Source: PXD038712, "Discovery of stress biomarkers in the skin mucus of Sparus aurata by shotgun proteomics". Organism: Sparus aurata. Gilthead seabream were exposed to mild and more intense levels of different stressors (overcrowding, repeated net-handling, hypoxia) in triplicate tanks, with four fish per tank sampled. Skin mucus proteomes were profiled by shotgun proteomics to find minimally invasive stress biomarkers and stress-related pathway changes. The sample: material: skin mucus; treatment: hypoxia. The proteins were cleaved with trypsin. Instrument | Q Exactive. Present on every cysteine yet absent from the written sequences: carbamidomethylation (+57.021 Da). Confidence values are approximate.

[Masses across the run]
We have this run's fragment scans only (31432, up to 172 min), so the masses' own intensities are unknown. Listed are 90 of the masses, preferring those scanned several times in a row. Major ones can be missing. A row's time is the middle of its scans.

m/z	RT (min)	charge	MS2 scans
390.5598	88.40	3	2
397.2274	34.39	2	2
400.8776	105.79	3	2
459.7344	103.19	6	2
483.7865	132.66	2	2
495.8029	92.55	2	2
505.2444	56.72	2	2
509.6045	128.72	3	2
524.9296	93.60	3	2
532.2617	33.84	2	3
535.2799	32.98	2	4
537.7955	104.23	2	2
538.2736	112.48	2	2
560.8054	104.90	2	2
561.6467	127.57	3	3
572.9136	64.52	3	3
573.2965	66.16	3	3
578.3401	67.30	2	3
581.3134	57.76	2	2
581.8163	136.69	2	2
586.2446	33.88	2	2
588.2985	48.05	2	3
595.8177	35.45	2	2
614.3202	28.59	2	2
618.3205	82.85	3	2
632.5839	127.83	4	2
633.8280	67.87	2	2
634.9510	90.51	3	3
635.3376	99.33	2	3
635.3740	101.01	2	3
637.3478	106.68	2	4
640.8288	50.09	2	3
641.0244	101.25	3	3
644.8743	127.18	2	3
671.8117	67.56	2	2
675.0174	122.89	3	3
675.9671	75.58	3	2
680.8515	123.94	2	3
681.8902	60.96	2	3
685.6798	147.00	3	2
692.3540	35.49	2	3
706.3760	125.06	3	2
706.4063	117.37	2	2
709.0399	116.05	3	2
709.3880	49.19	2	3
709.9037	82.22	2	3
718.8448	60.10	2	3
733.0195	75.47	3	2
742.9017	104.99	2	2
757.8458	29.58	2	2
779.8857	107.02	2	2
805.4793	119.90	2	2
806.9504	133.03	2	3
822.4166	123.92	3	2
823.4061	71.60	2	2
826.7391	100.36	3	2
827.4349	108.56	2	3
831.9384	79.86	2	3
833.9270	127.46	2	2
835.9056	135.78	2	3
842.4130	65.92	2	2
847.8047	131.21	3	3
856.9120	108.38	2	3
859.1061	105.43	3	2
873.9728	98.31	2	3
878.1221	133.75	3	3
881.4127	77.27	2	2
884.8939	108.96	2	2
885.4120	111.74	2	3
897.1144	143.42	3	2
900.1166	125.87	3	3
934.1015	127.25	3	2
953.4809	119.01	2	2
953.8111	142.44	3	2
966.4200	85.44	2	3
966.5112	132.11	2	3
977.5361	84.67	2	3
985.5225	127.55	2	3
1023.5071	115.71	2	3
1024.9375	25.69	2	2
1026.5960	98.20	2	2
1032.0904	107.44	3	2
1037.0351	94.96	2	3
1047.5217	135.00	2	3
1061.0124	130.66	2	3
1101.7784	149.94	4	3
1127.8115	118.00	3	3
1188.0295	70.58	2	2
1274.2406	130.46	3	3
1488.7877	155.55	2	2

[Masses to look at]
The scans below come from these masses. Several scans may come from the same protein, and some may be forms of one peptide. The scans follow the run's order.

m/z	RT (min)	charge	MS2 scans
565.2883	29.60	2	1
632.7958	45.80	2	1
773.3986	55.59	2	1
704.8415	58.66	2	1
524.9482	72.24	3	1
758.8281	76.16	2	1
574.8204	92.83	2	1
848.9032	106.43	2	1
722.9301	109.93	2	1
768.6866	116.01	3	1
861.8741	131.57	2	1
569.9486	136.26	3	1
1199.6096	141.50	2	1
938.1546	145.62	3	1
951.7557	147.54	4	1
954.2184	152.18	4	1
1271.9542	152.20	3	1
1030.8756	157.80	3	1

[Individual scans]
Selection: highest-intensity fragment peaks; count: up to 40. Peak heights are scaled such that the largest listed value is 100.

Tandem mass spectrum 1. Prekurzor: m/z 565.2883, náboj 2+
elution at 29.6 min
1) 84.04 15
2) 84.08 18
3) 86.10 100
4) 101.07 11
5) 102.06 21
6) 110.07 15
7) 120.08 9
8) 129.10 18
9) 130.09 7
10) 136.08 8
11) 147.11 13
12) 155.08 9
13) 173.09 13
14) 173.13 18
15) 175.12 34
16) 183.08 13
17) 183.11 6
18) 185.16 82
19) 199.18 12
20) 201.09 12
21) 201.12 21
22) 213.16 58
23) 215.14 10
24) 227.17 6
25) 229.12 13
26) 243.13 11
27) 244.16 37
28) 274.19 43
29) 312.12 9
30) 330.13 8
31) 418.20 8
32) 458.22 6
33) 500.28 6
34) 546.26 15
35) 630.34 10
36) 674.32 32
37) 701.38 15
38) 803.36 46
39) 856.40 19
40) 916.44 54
Candidate: EAEVASAEVPK (prob. 0.99)
From: ATPase family AAA domain containing 3A (ATAD3A, A0A671VQ31)
What each peak is: imm. E-H2O (84.04), imm. K-NH3 (84.08), a1 (102.06), y1-H2O (129.10), y1-NH3 (130.09), y1 (147.11), a2 (173.09), b2-H2O (183.08), b2 (201.09), y2 (244.16), b3-H2O (312.12), b3 (330.13), y6 (630.34), y7 (701.38)
Likely co-fragmented peptide: VLLEQQQDR (2+, m/z 564.80): y1 (175.12), b2 (213.16), y3 (418.20), y4 (546.26), y5 (674.32), y6 (803.36), y7 (916.44)

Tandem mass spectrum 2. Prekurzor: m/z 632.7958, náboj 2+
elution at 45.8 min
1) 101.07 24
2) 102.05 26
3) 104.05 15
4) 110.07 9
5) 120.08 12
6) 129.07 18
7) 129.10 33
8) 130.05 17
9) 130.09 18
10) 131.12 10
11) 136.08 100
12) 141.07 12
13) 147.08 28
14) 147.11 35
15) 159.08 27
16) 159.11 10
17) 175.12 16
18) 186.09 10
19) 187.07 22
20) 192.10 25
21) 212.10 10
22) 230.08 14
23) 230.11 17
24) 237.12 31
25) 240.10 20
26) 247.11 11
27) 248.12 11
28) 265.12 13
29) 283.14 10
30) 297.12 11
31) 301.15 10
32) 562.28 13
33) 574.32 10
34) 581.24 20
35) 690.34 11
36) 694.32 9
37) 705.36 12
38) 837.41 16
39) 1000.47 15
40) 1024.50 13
Candidate: YTYFQAQTDK (prob. 0.99)
From: SEC24 homolog C, COPII coat complex component (sec24c, A0A671WJJ9)
What each peak is: imm. Q (101.07), imm. F (120.08), y1-H2O (129.10), y1-NH3 (130.09), imm. Y (136.08), y1 (147.11), a2 (237.12), b2-H2O (247.11), b2 (265.12), internal-AQT (301.15), y5 (562.28), y6 (690.34), y7 (837.41), y8 (1000.47)

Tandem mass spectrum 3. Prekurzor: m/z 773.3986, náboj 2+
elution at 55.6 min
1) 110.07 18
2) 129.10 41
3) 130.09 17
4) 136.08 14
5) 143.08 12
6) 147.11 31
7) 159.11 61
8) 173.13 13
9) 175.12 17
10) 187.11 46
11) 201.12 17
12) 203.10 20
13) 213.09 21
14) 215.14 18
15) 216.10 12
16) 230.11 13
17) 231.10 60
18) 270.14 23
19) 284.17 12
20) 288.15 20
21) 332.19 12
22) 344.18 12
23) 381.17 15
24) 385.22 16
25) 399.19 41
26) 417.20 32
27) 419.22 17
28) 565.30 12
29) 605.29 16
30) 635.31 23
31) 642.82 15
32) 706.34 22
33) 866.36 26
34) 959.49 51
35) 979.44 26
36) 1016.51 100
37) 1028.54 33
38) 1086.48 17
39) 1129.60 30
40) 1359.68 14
Candidate: SVTELGPNLSYTHK (prob. 0.99)
From: Zgc:152891 (zgc:152891, A0A671UZ76)
What each peak is: imm. H (110.07), y1-H2O (129.10), y1-NH3 (130.09), imm. Y (136.08), y1 (147.11), a2 (159.11), internal-VT-CO (173.13), b2 (187.11), internal-VT (201.12), internal-TE-CO (203.10), internal-TE-H2O (213.09), internal-TE (231.10), b3-H2O (270.14), y2 (284.17), b3 (288.15), internal-TEL (344.18), y3 (385.22), b4-H2O (399.19), b4 (417.20), y10 2+ (565.30), y5 (635.31), y8 (959.49), y9 (1016.51), y10 (1129.60), y12 (1359.68)

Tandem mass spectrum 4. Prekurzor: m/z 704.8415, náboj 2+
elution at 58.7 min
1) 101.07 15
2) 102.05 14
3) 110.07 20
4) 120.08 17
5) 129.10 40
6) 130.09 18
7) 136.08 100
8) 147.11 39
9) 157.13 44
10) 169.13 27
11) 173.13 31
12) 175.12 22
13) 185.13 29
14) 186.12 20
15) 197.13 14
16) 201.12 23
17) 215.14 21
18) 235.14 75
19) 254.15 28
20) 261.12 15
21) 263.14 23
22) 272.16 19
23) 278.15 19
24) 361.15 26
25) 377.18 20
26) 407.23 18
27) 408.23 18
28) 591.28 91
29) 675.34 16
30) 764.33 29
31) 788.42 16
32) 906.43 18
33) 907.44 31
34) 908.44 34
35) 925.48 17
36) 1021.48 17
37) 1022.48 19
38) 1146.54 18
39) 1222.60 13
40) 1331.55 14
Candidate: YVNAQEIPTDMK (prob. 0.90)
From: NADH dehydrogenase [ubiquinone] iron-sulfur protein 8, mitochondrial (NDUFS8, A0A671U0C4)
What each peak is: imm. Q (101.07), imm. E (102.05), y1-H2O (129.10), y1-NH3 (130.09), imm. Y (136.08), y1 (147.11), a2 (235.14), y2-NH3 (261.12), b2 (263.14), y2 (278.15), b3 (377.18), y5 (591.28), y10 (1146.54)

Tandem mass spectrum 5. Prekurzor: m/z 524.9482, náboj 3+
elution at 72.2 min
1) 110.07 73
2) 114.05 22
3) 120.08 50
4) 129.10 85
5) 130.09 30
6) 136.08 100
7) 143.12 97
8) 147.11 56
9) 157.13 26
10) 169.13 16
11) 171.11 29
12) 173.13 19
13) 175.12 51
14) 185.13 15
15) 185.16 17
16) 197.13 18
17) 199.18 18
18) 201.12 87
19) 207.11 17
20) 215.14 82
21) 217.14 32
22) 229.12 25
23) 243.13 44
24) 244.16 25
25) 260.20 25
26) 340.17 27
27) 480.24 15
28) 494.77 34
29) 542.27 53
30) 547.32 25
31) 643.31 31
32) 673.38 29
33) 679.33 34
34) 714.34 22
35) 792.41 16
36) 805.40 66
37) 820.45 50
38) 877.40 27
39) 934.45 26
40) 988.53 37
Candidate: [+42.0106]-ANQTKPVLHGYFR (prob. 0.99)
From: Maleylacetoacetate isomerase (GSTZ1, A0A671U8C5)
What each peak is: imm. H (110.07), b1 (114.05), imm. F (120.08), imm. Y (136.08), y1 (175.12), y5 2+ (340.17), y8 2+ (494.77), y4 (542.27), y5 (679.33), y6 (792.41), y8 (988.53)

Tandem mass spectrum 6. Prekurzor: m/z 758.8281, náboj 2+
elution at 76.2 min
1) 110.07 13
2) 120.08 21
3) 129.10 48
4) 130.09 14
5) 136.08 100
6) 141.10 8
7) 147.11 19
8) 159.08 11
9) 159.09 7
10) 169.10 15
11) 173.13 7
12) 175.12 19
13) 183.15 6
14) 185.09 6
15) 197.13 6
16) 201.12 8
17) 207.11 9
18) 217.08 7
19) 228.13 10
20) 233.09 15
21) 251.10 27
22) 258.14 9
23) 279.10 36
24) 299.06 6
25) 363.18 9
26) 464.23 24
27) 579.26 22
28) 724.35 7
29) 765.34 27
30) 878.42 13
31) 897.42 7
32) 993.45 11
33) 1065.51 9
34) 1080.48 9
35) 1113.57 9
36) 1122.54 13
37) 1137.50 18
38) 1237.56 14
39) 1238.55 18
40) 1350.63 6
Candidate: YDTGSDLWDTSEK (prob. 0.99)
From: phosphoinositide 5-phosphatase (INPP5B, A0A671WVG0)
What each peak is: y1-H2O (129.10), y1-NH3 (130.09), imm. Y (136.08), y1 (147.11), internal-TG (159.08), imm. W (159.09), internal-DT (217.08), a2 (251.10), y2-H2O (258.14), b2 (279.10), y3 (363.18), y4 (464.23), y5 (579.26), y6 (765.34), y7 (878.42), y8 (993.45), y9 (1080.48), y10 (1137.50), y11 (1238.55)

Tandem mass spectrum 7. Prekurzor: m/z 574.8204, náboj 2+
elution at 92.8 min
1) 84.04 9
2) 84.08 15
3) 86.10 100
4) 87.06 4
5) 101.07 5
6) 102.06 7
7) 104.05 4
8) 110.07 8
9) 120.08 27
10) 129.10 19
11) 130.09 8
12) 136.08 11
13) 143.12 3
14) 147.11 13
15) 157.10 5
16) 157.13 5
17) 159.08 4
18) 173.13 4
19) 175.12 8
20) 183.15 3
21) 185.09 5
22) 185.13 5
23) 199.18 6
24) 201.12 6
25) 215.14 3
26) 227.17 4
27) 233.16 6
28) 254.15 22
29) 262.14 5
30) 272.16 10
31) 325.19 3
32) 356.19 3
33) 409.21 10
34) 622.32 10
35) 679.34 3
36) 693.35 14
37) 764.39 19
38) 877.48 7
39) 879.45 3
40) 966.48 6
Candidate: ASLLAAGGVFDK (prob. 0.99)
From: Zgc:152891 (zgc:152891, A0A671UZ76)
What each peak is: imm. K-NH3 (84.08), imm. L/I (86.10), imm. F (120.08), y1-H2O (129.10), y1-NH3 (130.09), y1 (147.11), internal-GV (157.10), internal-LA-CO (157.13), b2 (159.08), internal-SL-CO (173.13), internal-LA (185.13), internal-LL-CO (199.18), internal-SL (201.12), internal-LL (227.17), b3-H2O (254.15), y2 (262.14), b3 (272.16), y3 (409.21), y6 (622.32), y7 (693.35), y8 (764.39), y9 (877.48)

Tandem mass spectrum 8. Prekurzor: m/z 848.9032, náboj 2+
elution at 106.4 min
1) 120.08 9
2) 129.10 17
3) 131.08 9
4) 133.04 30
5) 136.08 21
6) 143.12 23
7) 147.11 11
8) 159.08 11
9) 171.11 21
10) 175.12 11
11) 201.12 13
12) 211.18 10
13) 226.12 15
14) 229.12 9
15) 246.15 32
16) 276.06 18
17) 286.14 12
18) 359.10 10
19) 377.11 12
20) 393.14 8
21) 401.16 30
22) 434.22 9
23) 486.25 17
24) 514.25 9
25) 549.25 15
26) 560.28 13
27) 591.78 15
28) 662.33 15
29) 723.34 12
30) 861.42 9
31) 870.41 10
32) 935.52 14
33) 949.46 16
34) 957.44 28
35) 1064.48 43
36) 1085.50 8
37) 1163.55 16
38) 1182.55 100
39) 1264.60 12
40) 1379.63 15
Candidate: GLDDLPQSFYAQDAR with an M+1 precursor (prob. 0.99)
From: Zgc:152891 (zgc:152891, A0A671UZ76)
What each peak is: imm. F (120.08), imm. Y (136.08), a2 (143.12), b2 (171.11), y1 (175.12), internal-LD-CO (201.12), internal-PQ (226.12), internal-LD (229.12), y2 (246.15), b3 (286.14), b4 (401.16), a5 (486.25), b5 (514.25), y5 (560.28), y10 2+ (591.78), y6 (723.34), y7 (870.41), y8 (957.44), y9 (1085.50), y10 (1182.55)

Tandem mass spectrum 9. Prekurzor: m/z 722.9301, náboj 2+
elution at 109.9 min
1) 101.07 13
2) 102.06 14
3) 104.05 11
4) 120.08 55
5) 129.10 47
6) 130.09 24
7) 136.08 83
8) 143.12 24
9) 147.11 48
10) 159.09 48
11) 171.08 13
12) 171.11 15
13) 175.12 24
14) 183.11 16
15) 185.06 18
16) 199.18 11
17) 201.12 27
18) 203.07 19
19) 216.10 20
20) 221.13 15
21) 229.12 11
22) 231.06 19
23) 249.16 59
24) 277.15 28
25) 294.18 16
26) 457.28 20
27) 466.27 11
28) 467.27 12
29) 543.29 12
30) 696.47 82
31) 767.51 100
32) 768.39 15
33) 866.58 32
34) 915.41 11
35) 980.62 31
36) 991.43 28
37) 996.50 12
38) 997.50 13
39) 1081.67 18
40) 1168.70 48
Candidate: LYSTNVAPVVLLR (prob. 0.99)
From: Ubiquinone biosynthesis monooxygenase COQ6, mitochondrial (COQ6, A0A671UFV2)
What each peak is: imm. Y (136.08), internal-VA-CO (143.12), internal-VA (171.11), y1 (175.12), internal-TN (216.10), a2 (249.16), b2 (277.15), y6 (696.47), y7 (767.51), y8 (866.58), y9 (980.62), y10 (1081.67), y11 (1168.70)

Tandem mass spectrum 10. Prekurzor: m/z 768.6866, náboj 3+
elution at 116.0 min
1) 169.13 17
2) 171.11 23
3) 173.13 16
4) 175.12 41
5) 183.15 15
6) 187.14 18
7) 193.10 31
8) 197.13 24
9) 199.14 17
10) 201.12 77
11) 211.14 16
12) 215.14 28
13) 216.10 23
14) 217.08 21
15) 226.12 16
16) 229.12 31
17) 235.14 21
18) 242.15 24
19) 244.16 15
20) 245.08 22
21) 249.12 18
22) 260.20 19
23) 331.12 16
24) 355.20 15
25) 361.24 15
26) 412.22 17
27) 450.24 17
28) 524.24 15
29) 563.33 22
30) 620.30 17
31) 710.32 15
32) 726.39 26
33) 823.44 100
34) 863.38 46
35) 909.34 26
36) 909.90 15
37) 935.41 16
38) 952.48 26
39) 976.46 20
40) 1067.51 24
Candidate: FTEASEEDISQDEPYLQFR (prob. 0.90)
From: FERM domain-containing protein 8 (FRMD8, A0A671U5U7)
What each peak is: y1 (175.12), b2 (249.12), internal-SQD (331.12), y6 2+ (412.22), y3 (450.24), y4 (563.33), y5 (726.39), y6 (823.44), b8 (909.34), y7 (952.48), y8 (1067.51)

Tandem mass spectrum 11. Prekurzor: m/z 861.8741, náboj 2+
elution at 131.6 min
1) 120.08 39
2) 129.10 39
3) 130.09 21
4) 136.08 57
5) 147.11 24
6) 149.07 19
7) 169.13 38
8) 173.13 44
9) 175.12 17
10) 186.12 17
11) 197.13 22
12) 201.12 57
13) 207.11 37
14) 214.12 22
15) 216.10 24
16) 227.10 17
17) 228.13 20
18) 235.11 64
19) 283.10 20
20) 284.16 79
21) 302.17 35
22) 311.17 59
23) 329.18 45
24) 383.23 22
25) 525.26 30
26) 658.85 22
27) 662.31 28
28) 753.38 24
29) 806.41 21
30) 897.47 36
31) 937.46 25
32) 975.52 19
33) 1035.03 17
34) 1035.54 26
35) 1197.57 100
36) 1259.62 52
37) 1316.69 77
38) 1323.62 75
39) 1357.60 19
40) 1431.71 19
Candidate: AYMCPYMQFIEGGR (prob. 0.90)
From: SEC24 homolog C, COPII coat complex component (sec24c, A0A671WJJ9)
What each peak is: imm. F (120.08), imm. Y (136.08), y1 (175.12), a2 (207.11), b2 (235.11), y7 (806.41), y10 (1197.57), y11 (1357.60)

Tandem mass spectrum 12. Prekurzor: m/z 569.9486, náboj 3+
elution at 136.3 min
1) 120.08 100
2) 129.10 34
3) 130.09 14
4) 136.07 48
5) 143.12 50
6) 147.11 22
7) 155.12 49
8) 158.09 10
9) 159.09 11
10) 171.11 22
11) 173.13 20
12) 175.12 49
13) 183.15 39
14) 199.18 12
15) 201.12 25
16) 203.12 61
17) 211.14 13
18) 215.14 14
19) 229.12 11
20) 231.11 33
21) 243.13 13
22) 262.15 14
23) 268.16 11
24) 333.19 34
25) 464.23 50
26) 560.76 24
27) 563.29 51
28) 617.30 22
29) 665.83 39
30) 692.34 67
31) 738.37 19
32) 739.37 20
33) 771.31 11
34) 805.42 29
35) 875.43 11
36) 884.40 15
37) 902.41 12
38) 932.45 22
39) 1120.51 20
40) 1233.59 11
Candidate: VMFPLGMGHASEYIR (prob. 0.99)
From: Ubiquinone biosynthesis monooxygenase COQ6, mitochondrial (COQ6, A0A671UFV2)
What each peak is: imm. F (120.08), imm. Y (136.07), internal-LG-CO (143.12), y1-NH3 (158.09), internal-LG (171.11), y1 (175.12), internal-PL-CO (183.15), a2 (203.12), internal-PL (211.14), b2 (231.11), internal-PLG (268.16), y10 2+ (560.76), y11 2+ (617.30), y12 2+ (665.83), y6 (738.37), y13 2+ (739.37), y7 (875.43), y8 (932.45), y10 (1120.51), y11 (1233.59)

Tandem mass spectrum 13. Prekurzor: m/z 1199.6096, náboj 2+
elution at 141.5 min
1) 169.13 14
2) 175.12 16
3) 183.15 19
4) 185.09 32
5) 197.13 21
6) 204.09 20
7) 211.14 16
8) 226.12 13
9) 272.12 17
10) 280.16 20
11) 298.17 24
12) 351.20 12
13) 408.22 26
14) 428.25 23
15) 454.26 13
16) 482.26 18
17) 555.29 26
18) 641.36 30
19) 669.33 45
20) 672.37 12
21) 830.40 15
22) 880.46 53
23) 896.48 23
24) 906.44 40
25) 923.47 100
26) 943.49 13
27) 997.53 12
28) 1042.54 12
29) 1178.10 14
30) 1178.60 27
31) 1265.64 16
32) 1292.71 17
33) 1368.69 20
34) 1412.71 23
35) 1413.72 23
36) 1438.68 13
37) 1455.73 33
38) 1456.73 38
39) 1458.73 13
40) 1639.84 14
Candidate: no peptide assigned

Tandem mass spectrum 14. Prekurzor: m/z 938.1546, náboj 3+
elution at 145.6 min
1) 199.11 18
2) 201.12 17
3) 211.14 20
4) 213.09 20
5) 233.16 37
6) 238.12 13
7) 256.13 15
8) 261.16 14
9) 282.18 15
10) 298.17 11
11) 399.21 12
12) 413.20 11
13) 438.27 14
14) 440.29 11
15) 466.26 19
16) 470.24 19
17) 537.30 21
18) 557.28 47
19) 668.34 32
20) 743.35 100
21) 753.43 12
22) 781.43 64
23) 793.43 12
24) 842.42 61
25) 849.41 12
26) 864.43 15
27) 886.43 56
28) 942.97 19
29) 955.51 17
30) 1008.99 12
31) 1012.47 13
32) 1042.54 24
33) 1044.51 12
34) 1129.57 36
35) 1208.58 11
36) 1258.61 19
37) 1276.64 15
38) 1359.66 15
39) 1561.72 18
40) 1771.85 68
Candidate: FLPTGPIAMLPLSDTESSLVWSASHR (prob. 0.90)
From: Ubiquinone biosynthesis monooxygenase COQ6, mitochondrial (COQ6, A0A671UFV2)
What each peak is: internal-PT (199.11), internal-LS (201.12), internal-LP (211.14), a2 (233.16), internal-PTG-H2O (238.12), internal-PTG (256.13), b2 (261.16), internal-PIA (282.18), internal-PLS (298.17), y3 (399.21), y7-NH3 2+ (413.20), internal-PTGPI (466.26), y4 (470.24), internal-PTGPIA (537.30), y5 (557.28), y6 (743.35), y7 (842.42), y16 2+ (886.43), y17 2+ (942.97), y8 (955.51), y9 (1042.54), y10 (1129.57), y11 (1258.61), y24 2+ (1276.64), y12 (1359.66), y14 (1561.72), y16 (1771.85)

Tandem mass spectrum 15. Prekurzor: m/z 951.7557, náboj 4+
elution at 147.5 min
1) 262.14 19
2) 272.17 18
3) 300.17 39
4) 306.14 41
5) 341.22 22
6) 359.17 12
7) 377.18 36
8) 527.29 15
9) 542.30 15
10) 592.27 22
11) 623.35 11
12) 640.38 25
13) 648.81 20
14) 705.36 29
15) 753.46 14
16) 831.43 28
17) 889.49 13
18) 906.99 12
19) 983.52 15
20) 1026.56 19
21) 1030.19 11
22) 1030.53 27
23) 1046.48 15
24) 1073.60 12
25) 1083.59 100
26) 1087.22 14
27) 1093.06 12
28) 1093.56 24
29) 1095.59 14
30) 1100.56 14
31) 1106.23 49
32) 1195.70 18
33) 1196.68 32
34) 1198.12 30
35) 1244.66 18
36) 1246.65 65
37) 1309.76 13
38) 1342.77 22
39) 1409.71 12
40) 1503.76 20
Candidate: LWLNLIGSQGETPPISVNEGDHHLLPGSVCPVLVR (prob. 0.90)
From: Zgc:152891 (zgc:152891, A0A671UZ76)
What each peak is: a2 (272.17), b2 (300.17), internal-LNL (341.22), b4 (527.29), y10 2+ (542.30), b5-NH3 (623.35), b5 (640.38), b6 (753.46), y23 3+ (831.43), y10 (1083.59), y20 2+ (1093.06), y20 2+ isotope (1093.56), y11 (1196.68), y22 2+ (1198.12), y23 2+ (1246.65), y12 (1309.76)

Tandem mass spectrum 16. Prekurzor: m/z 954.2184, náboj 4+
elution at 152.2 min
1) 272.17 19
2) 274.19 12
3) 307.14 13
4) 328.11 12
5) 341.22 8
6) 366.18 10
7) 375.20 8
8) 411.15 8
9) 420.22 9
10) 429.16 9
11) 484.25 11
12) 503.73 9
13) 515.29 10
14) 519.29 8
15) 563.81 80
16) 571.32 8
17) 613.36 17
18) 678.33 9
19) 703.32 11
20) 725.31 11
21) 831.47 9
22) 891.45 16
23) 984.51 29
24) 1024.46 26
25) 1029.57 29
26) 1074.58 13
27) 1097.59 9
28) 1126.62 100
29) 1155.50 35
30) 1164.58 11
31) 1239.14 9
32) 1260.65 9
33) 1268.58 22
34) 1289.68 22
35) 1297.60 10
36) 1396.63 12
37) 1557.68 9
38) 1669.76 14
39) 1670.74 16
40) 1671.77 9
Candidate: [+42.0106]-AQWIHMSQMIQCLPDDTINSLYPPTAFPIEVR (prob. 0.90)
From: Signal transducer and activator of transcription (stat6, A0A671XTV0)
What each peak is: y2 (274.19), internal-PDD (328.11), internal-PDDT (429.16), b8-H2O 2+ (503.73), y9 2+ (515.29), y10 2+ (563.81), y5 (613.36), b5 (678.33), y7 (831.47), b8 (1024.46), y9 (1029.57), y10 (1126.62), b9 (1155.50), b10 (1268.58), y11 (1289.68), b11 (1396.63), b13 (1669.76)

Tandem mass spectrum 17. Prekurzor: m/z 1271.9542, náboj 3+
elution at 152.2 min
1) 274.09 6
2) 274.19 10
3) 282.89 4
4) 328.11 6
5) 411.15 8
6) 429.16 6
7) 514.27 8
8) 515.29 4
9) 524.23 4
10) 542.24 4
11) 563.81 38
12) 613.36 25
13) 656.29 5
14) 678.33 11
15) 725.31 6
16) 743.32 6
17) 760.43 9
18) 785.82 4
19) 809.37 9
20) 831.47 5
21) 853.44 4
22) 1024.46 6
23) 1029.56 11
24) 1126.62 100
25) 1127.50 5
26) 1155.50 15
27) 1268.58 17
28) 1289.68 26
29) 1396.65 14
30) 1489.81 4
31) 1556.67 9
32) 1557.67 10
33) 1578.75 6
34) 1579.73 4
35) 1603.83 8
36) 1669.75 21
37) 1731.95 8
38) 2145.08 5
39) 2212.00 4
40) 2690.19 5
Same neutral mass as scan 16, in a different charge state and at about the same time. Recurring here: scan 16's y2, y5, y7, y9, y9 2+, y10, y10 2+ and y11.
Candidate: [+42.0106]-AQWIHMSQMIQCLPDDTINSLYPPTAFPIEVR (prob. 0.99)
From: Signal transducer and activator of transcription (stat6, A0A671XTV0)
What each peak is: y2 (274.19), internal-PDD (328.11), internal-PDDT (429.16), internal-PPTAF (514.27), y9 2+ (515.29), internal-PDDTI (542.24), y10 2+ (563.81), y5 (613.36), internal-PDDTIN (656.29), b5 (678.33), y6 (760.43), b6 (809.37), y7 (831.47), b8 (1024.46), y9 (1029.56), y10 (1126.62), a9 (1127.50), b9 (1155.50), b10 (1268.58), y11 (1289.68), b11 (1396.65), y13 (1489.81), b12 (1556.67), b12 isotope (1557.67), y14 (1603.83), b13 (1669.75), y19 (2145.08)

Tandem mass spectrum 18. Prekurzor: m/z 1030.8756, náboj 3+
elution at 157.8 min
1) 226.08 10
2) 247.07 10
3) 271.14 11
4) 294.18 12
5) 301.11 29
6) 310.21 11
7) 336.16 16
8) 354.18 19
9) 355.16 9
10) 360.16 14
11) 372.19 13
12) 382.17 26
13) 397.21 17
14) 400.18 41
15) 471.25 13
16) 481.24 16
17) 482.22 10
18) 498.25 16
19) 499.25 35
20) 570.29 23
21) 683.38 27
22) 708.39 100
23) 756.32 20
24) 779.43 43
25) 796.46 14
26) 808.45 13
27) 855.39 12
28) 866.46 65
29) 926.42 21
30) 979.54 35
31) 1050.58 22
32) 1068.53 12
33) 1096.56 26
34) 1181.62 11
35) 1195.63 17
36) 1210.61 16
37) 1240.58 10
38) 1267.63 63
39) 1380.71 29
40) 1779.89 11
Candidate: unknown

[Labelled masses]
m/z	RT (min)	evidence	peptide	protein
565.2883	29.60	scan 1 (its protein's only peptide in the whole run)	EAEVASAEVPK	ATAD3A (rests on one peptide)
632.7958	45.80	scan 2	YTYFQAQTDK	sec24c
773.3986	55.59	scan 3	SVTELGPNLSYTHK	Zgc:152891 (A0A671UZ76)
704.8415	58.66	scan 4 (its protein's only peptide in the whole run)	YVNAQEIPTDMK	NDUFS8 (rests on one peptide)
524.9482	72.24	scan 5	[+42.0106]-ANQTKPVLHGYFR	GSTZ1
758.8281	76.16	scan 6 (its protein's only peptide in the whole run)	YDTGSDLWDTSEK	INPP5B (rests on one peptide)
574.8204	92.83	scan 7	ASLLAAGGVFDK	Zgc:152891 (A0A671UZ76)
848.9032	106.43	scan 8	GLDDLPQSFYAQDAR with an M+1 precursor	Zgc:152891 (A0A671UZ76)
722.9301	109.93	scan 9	LYSTNVAPVVLLR	COQ6
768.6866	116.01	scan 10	FTEASEEDISQDEPYLQFR	FRMD8
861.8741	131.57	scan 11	AYMCPYMQFIEGGR	sec24c
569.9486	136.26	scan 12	VMFPLGMGHASEYIR	COQ6
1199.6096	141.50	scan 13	unassigned	-
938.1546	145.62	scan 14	FLPTGPIAMLPLSDTESSLVWSASHR	COQ6
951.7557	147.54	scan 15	LWLNLIGSQGETPPISVNEGDHHLLPGSVCPVLVR	Zgc:152891 (A0A671UZ76)
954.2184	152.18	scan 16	[+42.0106]-AQWIHMSQMIQCLPDDTINSLYPPTAFPIEVR	stat6
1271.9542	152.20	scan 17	[+42.0106]-AQWIHMSQMIQCLPDDTINSLYPPTAFPIEVR	stat6
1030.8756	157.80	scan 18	unassigned	-

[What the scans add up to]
- Scans 2 and 11: 2 peptides of SEC24 homolog C, COPII coat complex component (sec24c, A0A671WJJ9). These scans cover residues 593-606 and 886-895 of its 1278 residues.
- Scans 3, 7, 8 and 15: 4 peptides of Zgc:152891 (zgc:152891, A0A671UZ76). These scans cover residues 25-59, 214-227, 487-498 and 533-547 of its 743 residues.
- Scans 9, 12 and 14: 3 peptides of Ubiquinone biosynthesis monooxygenase COQ6, mitochondrial (COQ6, A0A671UFV2). These scans cover residues 265-290, 358-372 and 447-459 of its 591 residues.